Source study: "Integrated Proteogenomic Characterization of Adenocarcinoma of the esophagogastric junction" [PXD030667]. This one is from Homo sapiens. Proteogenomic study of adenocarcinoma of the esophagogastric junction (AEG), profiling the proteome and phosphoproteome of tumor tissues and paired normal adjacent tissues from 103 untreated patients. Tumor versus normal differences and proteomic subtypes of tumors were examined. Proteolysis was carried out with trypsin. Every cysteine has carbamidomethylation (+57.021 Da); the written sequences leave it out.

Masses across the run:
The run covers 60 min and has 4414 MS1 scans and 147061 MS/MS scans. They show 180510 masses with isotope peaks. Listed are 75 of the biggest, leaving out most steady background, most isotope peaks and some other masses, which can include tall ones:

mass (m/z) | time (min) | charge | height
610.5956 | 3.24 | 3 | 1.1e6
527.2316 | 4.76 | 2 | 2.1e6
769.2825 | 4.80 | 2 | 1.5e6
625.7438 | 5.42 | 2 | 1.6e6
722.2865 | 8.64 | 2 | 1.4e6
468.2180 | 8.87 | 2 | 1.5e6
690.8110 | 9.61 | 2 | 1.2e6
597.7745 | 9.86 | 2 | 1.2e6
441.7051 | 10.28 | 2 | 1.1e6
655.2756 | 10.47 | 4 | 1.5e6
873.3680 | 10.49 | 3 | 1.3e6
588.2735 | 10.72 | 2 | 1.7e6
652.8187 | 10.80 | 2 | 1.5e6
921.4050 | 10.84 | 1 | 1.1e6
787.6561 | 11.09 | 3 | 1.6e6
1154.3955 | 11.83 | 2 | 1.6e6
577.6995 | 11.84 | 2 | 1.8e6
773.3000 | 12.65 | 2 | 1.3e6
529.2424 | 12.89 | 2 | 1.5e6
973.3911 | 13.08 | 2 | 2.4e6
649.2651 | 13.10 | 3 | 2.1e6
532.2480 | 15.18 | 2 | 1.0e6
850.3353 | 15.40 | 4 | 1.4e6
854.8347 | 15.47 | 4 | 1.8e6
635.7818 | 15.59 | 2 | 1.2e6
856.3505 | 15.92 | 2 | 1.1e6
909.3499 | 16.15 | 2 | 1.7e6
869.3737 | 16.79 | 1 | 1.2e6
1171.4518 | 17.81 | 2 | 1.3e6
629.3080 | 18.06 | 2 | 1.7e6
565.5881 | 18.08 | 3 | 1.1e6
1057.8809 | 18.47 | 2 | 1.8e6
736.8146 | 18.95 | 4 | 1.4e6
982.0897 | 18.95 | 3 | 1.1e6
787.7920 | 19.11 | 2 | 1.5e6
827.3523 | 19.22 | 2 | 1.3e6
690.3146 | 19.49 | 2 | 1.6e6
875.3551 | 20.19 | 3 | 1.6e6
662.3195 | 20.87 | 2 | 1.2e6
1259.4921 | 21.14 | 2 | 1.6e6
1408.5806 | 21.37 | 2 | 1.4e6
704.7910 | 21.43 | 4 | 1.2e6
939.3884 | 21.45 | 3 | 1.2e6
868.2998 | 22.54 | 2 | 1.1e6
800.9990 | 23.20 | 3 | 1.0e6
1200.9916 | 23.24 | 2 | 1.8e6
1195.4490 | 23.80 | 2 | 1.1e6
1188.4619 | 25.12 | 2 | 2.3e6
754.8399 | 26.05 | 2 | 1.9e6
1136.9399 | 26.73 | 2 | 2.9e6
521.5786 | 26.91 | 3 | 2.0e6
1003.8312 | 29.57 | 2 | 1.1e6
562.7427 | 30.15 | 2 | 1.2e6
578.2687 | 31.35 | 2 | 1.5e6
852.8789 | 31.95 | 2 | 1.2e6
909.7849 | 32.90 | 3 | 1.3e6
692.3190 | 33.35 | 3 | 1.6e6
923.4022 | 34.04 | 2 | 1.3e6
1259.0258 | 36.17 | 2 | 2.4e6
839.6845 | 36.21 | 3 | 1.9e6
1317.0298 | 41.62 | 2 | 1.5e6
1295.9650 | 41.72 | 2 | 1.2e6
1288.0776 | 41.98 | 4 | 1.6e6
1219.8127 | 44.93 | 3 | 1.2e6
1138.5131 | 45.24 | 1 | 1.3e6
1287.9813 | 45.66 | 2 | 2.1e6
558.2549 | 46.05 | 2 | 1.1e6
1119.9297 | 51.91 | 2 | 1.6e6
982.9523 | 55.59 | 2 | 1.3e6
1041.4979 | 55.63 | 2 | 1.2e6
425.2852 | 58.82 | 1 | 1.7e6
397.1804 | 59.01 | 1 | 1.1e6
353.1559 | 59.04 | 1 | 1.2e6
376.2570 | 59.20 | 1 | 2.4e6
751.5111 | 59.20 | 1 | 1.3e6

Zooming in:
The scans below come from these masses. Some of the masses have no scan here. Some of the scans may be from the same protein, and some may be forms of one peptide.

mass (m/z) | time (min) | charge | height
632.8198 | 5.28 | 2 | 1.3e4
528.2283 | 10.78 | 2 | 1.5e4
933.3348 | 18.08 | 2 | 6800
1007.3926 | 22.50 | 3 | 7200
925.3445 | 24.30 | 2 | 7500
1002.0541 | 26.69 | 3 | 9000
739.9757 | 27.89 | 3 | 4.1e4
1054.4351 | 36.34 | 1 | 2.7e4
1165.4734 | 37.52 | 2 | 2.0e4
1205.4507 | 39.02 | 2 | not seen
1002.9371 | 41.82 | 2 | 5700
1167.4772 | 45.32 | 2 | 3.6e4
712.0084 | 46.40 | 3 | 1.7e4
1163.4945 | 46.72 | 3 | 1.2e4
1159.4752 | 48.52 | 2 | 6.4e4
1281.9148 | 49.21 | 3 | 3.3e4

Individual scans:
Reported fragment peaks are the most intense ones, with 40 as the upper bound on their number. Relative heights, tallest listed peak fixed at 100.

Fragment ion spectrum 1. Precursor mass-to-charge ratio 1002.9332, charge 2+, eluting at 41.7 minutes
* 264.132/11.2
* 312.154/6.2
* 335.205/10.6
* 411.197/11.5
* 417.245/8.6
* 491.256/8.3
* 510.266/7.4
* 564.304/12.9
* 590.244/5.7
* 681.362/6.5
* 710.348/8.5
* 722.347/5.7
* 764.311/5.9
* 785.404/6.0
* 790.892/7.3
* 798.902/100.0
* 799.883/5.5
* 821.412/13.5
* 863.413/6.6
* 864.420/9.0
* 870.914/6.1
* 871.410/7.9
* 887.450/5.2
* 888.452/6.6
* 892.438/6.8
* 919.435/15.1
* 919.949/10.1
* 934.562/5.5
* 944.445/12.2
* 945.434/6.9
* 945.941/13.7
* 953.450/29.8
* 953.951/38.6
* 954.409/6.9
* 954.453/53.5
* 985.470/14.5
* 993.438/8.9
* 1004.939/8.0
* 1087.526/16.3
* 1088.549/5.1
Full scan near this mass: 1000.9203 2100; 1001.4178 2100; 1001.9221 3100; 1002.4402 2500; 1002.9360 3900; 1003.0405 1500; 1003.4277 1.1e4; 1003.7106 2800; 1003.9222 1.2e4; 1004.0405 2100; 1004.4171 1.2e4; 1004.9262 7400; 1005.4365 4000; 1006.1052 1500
Peptide: S(+79.97)PPVQSNETSNGYFLER, probable, 90%
From: Ubiquitin carboxyl-terminal hydrolase 9X (USP9X, Q93008)
Peak assignments:
417.245  y3
564.304  y4
985.470  y8
870.914  y15²⁺
919.435  y16²⁺
710.348  y5-NH3
264.132  b3-H3PO4
491.256  b5-H3PO4
953.951  parent-H3PO4²⁺
871.410  y15²⁺ iso1
954.453  parent-H3PO4²⁺ iso1

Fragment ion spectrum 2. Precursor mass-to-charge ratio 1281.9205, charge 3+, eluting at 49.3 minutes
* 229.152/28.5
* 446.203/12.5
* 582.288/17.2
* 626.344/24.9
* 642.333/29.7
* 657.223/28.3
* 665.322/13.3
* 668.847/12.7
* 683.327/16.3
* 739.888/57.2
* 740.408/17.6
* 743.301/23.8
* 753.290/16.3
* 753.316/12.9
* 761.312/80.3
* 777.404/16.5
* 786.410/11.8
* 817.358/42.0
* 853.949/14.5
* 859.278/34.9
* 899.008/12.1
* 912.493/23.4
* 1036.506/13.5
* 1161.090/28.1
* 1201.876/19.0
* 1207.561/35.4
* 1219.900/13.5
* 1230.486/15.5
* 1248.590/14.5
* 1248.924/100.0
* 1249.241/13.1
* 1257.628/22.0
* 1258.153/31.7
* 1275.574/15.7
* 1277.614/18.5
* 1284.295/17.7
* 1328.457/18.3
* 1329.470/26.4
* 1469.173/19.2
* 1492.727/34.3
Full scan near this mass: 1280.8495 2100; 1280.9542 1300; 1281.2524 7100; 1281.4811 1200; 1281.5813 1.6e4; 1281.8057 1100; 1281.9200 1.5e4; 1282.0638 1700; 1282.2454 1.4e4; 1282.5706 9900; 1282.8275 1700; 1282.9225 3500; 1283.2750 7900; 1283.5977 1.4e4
Peptide: AS(+79.97)FGEGTEPDQEPPPPYQEQVPVPVYHPTPSQTR via the M+2 peak, uncertain, 40%; alternatively ASFGEGT(+79.97)EPDQEPPPPYQEQVPVPVYHPTPSQTR via the M+2 peak, outside chance, 15%; alternatively something unlisted, uncertain, 45%
From: RING finger protein 11 (RNF11, Q9Y3C5), if the peptide is right
Peak assignments under the best match:
786.410  y7
739.888  y13²⁺
1257.628  y22²⁺
859.278  b8
1328.457  b12
761.312  b8-H3PO4
1230.486  b12-H3PO4
1248.590  parent-H3PO4³⁺
1275.574  parent-NH3³⁺
1248.924  parent-H3PO4³⁺ iso1
1329.470  b12 iso1

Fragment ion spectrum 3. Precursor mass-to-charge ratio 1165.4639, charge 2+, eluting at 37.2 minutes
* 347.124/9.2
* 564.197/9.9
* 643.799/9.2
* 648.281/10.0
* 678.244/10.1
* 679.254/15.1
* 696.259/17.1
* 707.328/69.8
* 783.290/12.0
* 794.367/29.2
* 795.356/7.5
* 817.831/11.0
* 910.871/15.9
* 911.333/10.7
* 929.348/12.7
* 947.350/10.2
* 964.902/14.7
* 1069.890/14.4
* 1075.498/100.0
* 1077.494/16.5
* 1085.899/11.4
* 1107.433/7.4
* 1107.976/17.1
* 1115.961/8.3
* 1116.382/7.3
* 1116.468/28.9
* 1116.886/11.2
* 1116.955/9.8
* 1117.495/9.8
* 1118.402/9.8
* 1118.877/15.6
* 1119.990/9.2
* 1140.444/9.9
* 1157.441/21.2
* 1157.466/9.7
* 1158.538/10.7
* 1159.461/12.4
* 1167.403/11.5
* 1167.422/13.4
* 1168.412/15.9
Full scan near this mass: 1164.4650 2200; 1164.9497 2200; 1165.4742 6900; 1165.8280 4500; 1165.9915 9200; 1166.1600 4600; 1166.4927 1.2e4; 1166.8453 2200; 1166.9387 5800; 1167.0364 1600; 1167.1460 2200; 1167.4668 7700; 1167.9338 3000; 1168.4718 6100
Peptide: GSDYSWSYQT(+79.97)PPSSPSSSSSR, probable, 90%
From: Protein MTSS 2 (MTSS2, Q765P7)
Peak assignments:
707.328  y7
794.367  y8
1075.498  y11
817.831  y15²⁺
910.871  y16²⁺
696.259  b6
783.290  b7
1158.538  y12-H3PO4
643.799  y13-H3PO4²⁺
678.244  b6-H2O
1157.441  b10-H3PO4
1116.468  parent-H3PO4²⁺

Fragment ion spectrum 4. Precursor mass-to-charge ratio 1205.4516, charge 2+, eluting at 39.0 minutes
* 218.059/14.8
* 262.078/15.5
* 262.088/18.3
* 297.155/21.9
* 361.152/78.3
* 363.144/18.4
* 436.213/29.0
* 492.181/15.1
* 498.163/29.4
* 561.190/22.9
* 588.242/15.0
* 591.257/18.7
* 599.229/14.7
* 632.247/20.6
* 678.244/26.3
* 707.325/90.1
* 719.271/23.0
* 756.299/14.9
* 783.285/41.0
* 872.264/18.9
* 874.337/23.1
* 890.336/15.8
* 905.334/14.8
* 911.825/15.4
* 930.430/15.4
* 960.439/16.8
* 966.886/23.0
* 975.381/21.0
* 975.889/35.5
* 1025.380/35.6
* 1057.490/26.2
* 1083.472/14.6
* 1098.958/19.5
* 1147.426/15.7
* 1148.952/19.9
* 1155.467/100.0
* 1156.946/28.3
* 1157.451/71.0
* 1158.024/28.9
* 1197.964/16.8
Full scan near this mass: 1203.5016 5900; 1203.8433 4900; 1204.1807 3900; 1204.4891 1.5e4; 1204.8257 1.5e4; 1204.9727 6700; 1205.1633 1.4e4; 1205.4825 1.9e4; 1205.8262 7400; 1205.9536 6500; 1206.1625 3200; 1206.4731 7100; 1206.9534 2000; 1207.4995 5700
Peptide: GSDYSWSYQT(+79.97)PPSS(+79.97)PSSSSSR, outside chance, 30%; alternatively GSDYS(+79.97)WSYQTPPSS(+79.97)PSSSSSR, outside chance, 25%; alternatively GSDYSWS(+79.97)YQTPPSS(+79.97)PSSSSSR, outside chance, 15%; alternatively GS(+79.97)DYSWSYQTPPSS(+79.97)PSSSSSR, outside chance, 5%; alternatively something unlisted, outside chance, 25%
From: Protein MTSS 2 (MTSS2, Q765P7), if the peptide is right
Peak assignments under the best match:
436.213  y4
707.325  y7
874.337  y8
1155.467  y11
783.285  b7
960.439  y10-H3PO4
1057.490  y11-H3PO4
492.181  b5-H2O
678.244  b6-H2O
1157.451  b10-H3PO4

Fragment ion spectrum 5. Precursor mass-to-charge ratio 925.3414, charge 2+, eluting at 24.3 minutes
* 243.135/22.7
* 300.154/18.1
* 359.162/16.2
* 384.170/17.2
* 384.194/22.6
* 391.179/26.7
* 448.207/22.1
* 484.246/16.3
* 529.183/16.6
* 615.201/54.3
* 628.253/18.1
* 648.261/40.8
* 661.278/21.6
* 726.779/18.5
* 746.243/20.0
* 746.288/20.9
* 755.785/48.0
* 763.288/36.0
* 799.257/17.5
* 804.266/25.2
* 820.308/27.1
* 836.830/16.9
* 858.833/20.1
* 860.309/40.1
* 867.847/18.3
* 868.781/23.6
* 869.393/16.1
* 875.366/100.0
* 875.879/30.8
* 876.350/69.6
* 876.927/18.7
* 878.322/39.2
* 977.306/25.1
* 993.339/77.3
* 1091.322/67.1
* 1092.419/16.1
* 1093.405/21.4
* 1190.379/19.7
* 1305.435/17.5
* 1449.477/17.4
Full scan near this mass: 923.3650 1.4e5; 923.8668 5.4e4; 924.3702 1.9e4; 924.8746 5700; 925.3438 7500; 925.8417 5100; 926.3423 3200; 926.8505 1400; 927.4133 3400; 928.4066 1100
Peptide: IEGTGSDVDDDMS(+79.97)GDEK, secure, 99%
From: Ubiquitin carboxyl-terminal hydrolase 9X (USP9X, Q93008)
Peak assignments:
391.179  y3
448.207  y4
615.201  y5
746.243  y6
1091.322  y9
1190.379  y10
1305.435  y11
1449.477  y13
804.266  y15²⁺
868.781  y16²⁺
243.135  b2
300.154  b3
648.261  y6-H3PO4
763.288  y7-H3PO4
878.322  y8-H3PO4
993.339  y9-H3PO4
1092.419  y10-H3PO4
726.779  y14-H3PO4²⁺
876.350  parent-H3PO4²⁺

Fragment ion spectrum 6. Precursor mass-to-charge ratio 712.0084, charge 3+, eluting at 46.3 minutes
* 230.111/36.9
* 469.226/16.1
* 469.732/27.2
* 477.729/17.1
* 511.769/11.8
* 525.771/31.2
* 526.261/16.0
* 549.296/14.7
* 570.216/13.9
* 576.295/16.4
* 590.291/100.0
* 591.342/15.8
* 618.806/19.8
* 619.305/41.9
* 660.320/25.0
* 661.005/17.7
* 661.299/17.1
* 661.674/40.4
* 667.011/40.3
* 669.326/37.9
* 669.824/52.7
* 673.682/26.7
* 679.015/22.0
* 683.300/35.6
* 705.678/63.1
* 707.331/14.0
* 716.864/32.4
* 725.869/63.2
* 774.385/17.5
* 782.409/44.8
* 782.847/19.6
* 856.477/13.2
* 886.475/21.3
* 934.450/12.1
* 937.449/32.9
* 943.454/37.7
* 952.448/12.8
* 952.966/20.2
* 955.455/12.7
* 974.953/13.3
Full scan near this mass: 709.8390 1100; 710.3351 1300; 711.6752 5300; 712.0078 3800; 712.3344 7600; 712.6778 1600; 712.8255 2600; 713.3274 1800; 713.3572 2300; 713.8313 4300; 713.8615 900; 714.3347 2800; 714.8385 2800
Peptide: RGSLSNAGDPEIVKS(+79.97)PSDPK, uncertain, 50%; alternatively RGSLSNAGDPEIVKSPS(+79.97)DPK, outside chance, 10%; alternatively something unlisted, uncertain, 40%
From: Nardilysin (NRDC, O43847), if the peptide is right
Peak assignments under the best match:
937.449  y8
469.226  y8²⁺
525.771  y9²⁺
590.291  y10²⁺
955.455  b10
526.261  y5-NH3
952.448  y18-NH3²⁺
669.326  b7-NH3
469.732  b10-NH3²⁺

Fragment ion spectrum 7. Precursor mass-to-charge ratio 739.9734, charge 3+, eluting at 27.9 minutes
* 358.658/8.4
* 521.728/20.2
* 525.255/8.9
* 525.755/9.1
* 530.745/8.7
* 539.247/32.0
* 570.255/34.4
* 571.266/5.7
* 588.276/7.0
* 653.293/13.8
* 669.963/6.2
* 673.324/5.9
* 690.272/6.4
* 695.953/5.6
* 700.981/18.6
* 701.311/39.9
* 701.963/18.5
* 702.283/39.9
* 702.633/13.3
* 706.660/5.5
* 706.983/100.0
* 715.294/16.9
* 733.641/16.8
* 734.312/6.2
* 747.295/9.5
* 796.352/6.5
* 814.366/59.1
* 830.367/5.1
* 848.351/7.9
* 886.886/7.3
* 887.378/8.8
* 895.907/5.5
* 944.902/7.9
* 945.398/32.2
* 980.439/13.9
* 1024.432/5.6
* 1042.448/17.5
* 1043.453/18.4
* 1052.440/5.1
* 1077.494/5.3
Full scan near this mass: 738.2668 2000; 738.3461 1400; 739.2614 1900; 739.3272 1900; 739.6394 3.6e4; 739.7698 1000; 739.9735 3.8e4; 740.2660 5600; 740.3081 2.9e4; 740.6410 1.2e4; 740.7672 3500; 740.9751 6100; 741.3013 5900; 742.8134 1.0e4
Peptide: AQENYEGSEEVS(+79.97)PPQTKDQ via the M+2 peak, uncertain, 40%; alternatively NGGEDTDNEEGEEENPLEIK, outside chance, 10%; alternatively something unlisted, uncertain, 50%
From: Ubiquitin carboxyl-terminal hydrolase 9X (USP9X, Q93008), if the peptide is right
Peak assignments under the best match:
887.378  y15²⁺
706.660  parent-H3PO4³⁺
733.641  parent-NH3³⁺

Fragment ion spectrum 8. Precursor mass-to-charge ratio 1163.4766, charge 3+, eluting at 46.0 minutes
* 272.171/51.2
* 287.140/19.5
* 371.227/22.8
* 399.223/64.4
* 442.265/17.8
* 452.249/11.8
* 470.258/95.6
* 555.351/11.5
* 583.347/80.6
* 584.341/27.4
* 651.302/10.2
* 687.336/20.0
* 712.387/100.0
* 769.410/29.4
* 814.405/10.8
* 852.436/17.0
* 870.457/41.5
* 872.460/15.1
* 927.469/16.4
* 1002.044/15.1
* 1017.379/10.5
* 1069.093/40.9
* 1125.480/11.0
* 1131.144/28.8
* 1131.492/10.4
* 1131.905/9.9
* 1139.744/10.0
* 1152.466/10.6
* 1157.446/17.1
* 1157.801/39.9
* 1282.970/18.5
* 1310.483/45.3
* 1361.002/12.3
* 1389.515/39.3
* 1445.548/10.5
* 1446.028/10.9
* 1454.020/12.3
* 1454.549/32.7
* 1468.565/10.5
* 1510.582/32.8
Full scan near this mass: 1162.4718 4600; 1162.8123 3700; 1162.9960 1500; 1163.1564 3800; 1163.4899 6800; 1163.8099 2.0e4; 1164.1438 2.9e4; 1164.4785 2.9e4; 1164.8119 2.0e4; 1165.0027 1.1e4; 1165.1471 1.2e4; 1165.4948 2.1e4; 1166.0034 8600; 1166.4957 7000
Peptide: NGILAIEGTGSDVDDDM(+15.99)S(+79.97)GDEKQDNESNVDPR, uncertain, 55%; alternatively NGILAIEGTGS(+79.97)DVDDDM(+15.99)SGDEKQDNESNVDPR, outside chance, 30%; alternatively NGILAIEGTGSDVDDDM(+15.99)SGDEKQDNES(+79.97)NVDPR, outside chance, 5%
From: Ubiquitin carboxyl-terminal hydrolase 9X (USP9X, Q93008)
Peak assignments under the best match:
272.171  y2
687.336  y6
651.302  y11²⁺
1310.483  y23²⁺
1361.002  y24²⁺
1389.515  y25²⁺
1454.020  y26²⁺
1510.582  y27²⁺
1445.548  y26-NH3²⁺
452.249  b5-NH3
852.436  b9-NH3
1157.801  parent-NH3³⁺

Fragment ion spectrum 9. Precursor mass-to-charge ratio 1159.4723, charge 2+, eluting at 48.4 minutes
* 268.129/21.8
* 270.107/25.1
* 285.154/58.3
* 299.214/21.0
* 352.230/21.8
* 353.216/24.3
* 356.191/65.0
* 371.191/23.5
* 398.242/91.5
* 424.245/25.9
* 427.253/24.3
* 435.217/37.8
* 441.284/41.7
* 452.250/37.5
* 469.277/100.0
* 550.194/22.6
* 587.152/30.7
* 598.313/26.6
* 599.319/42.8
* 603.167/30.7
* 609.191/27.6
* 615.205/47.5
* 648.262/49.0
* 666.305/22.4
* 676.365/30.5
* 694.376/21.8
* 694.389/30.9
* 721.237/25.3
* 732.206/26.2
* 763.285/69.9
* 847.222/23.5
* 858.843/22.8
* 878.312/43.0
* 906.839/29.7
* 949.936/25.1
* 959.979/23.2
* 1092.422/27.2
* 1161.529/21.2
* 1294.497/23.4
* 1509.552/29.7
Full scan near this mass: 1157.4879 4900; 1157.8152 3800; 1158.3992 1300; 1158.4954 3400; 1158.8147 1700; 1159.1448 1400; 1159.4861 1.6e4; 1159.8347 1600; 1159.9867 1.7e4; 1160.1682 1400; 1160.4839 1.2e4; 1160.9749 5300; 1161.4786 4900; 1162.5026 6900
Peptide: NGILAIEGTGSDVDDDMS(+79.97)GDEK, probable, 90%
From: Ubiquitin carboxyl-terminal hydrolase 9X (USP9X, Q93008)
Peak assignments:
615.205  y5
285.154  b3
398.242  b4
469.277  b5
648.262  y6-H3PO4
763.285  y7-H3PO4
878.312  y8-H3PO4
1092.422  y10-H3PO4
1294.497  y12-H3PO4
1509.552  y15-H3PO4
268.129  b3-NH3
452.250  b5-NH3
694.376  b7-NH3
441.284  a5
371.191  internal AIEG
427.253  internal LAIE

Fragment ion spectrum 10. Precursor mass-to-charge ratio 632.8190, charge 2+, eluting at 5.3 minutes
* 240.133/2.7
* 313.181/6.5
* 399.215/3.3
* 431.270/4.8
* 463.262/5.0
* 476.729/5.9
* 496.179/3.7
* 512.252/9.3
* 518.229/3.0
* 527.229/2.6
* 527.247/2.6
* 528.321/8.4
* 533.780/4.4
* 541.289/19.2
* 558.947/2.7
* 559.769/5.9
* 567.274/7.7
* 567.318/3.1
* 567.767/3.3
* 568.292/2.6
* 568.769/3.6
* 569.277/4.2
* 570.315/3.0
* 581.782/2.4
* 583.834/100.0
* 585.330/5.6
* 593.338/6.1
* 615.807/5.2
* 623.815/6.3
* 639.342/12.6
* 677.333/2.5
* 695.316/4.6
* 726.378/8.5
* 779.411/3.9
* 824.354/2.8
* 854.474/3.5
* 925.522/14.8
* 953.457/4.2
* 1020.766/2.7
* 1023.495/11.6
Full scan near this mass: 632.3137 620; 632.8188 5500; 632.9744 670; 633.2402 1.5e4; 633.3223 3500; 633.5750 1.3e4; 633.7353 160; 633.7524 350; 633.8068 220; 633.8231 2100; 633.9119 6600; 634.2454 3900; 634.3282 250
Peptide: LQAKES(+79.97)PQRK, secure, 99%
From: WD repeat-containing protein 43 (WDR43, Q15061)
Peak assignments:
431.270  y3
528.321  y4
695.316  y5
824.354  y6
476.729  y7²⁺
1023.495  y8
512.252  y8²⁺
313.181  b3
570.315  b5
559.769  b9²⁺
726.378  y6-H3PO4
854.474  y7-H3PO4
925.522  y8-H3PO4
463.262  y8-H3PO4²⁺
567.274  y9-H2O²⁺
567.767  y9-NH3²⁺
639.342  b6-H3PO4
583.834  parent-H3PO4²⁺
623.815  parent-H2O²⁺
496.179  internal AKES(+79.97)

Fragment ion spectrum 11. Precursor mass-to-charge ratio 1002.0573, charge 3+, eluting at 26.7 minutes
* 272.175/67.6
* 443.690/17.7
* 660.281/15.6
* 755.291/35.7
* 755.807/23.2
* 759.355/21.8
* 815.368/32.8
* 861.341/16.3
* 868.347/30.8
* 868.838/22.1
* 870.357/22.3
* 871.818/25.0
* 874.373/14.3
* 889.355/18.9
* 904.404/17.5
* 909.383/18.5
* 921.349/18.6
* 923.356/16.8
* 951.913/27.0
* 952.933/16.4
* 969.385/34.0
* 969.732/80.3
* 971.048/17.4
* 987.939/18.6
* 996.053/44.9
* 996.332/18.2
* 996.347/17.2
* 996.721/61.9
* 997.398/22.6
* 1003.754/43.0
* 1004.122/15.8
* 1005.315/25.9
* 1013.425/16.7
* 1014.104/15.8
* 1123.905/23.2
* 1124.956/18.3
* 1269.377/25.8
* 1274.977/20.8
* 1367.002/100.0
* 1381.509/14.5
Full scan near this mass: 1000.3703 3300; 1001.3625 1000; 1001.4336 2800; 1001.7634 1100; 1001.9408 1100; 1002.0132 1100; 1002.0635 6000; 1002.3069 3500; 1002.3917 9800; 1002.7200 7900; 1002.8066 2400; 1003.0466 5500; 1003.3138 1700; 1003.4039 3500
Peptide: unidentified

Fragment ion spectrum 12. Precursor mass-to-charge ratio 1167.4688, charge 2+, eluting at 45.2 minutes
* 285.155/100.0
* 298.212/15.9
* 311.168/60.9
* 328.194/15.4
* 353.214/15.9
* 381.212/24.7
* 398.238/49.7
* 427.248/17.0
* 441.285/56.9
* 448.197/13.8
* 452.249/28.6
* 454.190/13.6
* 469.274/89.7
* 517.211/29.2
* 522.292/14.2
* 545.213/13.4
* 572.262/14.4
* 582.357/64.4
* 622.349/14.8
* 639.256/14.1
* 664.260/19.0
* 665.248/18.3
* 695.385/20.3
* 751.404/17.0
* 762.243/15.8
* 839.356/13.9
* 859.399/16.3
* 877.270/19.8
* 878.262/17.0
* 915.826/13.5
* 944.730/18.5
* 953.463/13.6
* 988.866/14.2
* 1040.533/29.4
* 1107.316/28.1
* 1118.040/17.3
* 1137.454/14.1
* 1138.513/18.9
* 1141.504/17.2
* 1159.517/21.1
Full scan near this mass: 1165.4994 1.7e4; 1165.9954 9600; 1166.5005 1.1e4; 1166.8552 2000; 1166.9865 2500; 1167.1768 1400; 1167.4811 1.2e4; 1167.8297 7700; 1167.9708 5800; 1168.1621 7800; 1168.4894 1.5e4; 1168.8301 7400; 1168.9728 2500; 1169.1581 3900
Compared with scan 9, this peptide measures about 15.99 Da heavier. Shared peaks include that scan's b3, b4 and b5.
Peptide: NGILAIEGTGSDVDDDM(+15.99)S(+79.97)GDEK, probable, 90%
From: Ubiquitin carboxyl-terminal hydrolase 9X (USP9X, Q93008)
Peak assignments:
448.197  y4
762.243  y6
877.270  y7
1107.316  y9
285.155  b3
398.238  b4
469.274  b5
582.357  b6
664.260  y6-H3PO4
381.212  b4-NH3
452.249  b5-NH3
751.404  b8-NH3
298.212  internal ILA

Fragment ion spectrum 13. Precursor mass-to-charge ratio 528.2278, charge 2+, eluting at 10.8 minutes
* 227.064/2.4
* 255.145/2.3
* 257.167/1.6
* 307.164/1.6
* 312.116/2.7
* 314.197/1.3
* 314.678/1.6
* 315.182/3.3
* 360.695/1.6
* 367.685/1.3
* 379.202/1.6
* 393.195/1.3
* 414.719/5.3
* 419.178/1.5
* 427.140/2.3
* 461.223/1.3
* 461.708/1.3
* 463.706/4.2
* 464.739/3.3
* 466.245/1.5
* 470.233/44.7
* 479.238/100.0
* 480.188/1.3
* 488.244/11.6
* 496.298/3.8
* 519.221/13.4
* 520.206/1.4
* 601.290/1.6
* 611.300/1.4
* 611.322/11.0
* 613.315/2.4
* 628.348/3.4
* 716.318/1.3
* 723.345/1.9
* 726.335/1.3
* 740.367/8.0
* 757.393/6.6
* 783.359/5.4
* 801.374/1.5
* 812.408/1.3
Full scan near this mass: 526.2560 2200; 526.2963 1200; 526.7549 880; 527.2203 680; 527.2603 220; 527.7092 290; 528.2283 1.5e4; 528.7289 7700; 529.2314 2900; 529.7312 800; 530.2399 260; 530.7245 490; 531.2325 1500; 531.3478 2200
Peptide: EAEDS(+79.97)LRR, secure, 99%
From: Asparagine--tRNA ligase, cytoplasmic (NARS1, O43776)
Peak assignments:
611.300  y4
726.335  y5
463.706  y7²⁺
314.197  y2-NH3
257.167  y4-H3PO4²⁺
628.348  y5-H3PO4
314.678  y5-H3PO4²⁺
757.393  y6-H3PO4
379.202  y6-H3PO4²⁺
419.178  y6-H2O²⁺
414.719  y7-H3PO4²⁺
312.116  b3-H2O
427.140  b4-H2O
783.359  b7-H3PO4
479.238  parent-H3PO4²⁺
519.221  parent-H2O²⁺

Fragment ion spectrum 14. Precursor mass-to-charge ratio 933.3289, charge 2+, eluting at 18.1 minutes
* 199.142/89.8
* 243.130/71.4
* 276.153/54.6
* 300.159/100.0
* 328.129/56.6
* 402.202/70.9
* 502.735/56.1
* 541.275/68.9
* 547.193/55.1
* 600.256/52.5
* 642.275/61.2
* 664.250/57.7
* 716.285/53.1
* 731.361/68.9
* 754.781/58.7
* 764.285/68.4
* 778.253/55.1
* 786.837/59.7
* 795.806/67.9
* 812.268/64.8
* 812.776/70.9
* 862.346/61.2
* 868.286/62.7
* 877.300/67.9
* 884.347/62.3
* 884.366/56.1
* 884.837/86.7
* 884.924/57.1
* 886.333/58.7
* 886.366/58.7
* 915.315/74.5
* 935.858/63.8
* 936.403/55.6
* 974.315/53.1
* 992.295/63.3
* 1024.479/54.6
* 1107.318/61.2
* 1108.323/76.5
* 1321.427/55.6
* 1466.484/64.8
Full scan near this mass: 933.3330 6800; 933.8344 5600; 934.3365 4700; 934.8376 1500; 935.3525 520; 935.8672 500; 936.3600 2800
Compared with scan 5, this peptide measures about 15.97 Da heavier. The peaks in common include scan 5's b2 and b3. Shifted by that mass, divided by the ion's charge: scan 5's y9 to 1107.318, y11 to 1321.427, y15²⁺ to 812.268.
Peptide: IEGTGSDVDDDM(+15.99)S(+79.97)GDEK, favoured, 70%; alternatively something unlisted, outside chance, 30%
From: Ubiquitin carboxyl-terminal hydrolase 9X (USP9X, Q93008), if the peptide is right
Peak assignments:
276.153  y2
992.295  y8
1107.318  y9
1321.427  y11
812.268  y15²⁺
243.130  b2
300.159  b3
664.250  y6-H3PO4
868.286  y16-NH3²⁺
642.275  b7-H2O
884.347  parent-H3PO4²⁺
812.776  y15²⁺ iso1
1108.323  y9 iso1

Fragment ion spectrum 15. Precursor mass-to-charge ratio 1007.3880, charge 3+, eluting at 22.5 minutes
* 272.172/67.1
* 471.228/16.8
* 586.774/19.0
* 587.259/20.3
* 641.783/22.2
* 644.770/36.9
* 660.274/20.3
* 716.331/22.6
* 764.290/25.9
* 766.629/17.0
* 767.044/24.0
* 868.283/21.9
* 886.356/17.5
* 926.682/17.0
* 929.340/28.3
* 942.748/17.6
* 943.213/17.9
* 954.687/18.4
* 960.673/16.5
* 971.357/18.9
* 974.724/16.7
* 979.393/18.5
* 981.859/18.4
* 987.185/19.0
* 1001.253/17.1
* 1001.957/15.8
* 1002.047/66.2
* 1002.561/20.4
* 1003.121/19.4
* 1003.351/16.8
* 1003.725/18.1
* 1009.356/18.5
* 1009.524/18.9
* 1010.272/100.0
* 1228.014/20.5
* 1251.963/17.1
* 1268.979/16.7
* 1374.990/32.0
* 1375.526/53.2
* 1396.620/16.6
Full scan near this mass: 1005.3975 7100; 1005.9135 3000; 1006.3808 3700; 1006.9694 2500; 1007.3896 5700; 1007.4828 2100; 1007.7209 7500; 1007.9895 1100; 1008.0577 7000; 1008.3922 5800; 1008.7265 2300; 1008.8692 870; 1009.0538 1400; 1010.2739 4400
Peptide: no confident match

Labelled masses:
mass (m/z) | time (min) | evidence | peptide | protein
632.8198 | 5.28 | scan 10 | LQAKES(+79.97)PQRK | WDR43
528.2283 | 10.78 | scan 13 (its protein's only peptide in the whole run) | EAEDS(+79.97)LRR | NARS1 (rests on one peptide)
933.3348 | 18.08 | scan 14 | IEGTGSDVDDDM(+15.99)S(+79.97)GDEK (uncertain) | USP9X, if the peptide is right
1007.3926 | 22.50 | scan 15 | unlabelled | -
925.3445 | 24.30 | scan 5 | IEGTGSDVDDDMS(+79.97)GDEK | USP9X
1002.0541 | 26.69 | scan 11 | unlabelled | -
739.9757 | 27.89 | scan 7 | AQENYEGSEEVS(+79.97)PPQTKDQ via the M+2 peak (only a guess) | USP9X, if the peptide is right
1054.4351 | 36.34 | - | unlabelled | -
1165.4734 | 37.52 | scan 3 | GSDYSWSYQT(+79.97)PPSSPSSSSSR | MTSS2
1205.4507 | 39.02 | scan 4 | GSDYSWSYQT(+79.97)PPSS(+79.97)PSSSSSR (only a guess) | MTSS2, if the peptide is right
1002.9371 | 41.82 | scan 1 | S(+79.97)PPVQSNETSNGYFLER | USP9X
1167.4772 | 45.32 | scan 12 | NGILAIEGTGSDVDDDM(+15.99)S(+79.97)GDEK | USP9X
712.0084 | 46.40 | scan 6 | RGSLSNAGDPEIVKS(+79.97)PSDPK (only a guess) | NRDC, if the peptide is right
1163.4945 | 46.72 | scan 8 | NGILAIEGTGSDVDDDM(+15.99)S(+79.97)GDEKQDNESNVDPR (site uncertain) | USP9X
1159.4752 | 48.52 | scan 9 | NGILAIEGTGSDVDDDMS(+79.97)GDEK | USP9X
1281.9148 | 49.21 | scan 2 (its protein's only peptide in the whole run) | AS(+79.97)FGEGTEPDQEPPPPYQEQVPVPVYHPTPSQTR via the M+2 peak (only a guess) | RNF11, if the peptide is right (rests on one peptide)

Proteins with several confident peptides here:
- Scans 1, 5, 8, 9 and 12: 4 peptides of Ubiquitin carboxyl-terminal hydrolase 9X (USP9X, Q93008). These scans cover residues 1583-1614 and 2443-2459 of its 2554 residues. Scans 7 and 14 may belong here too.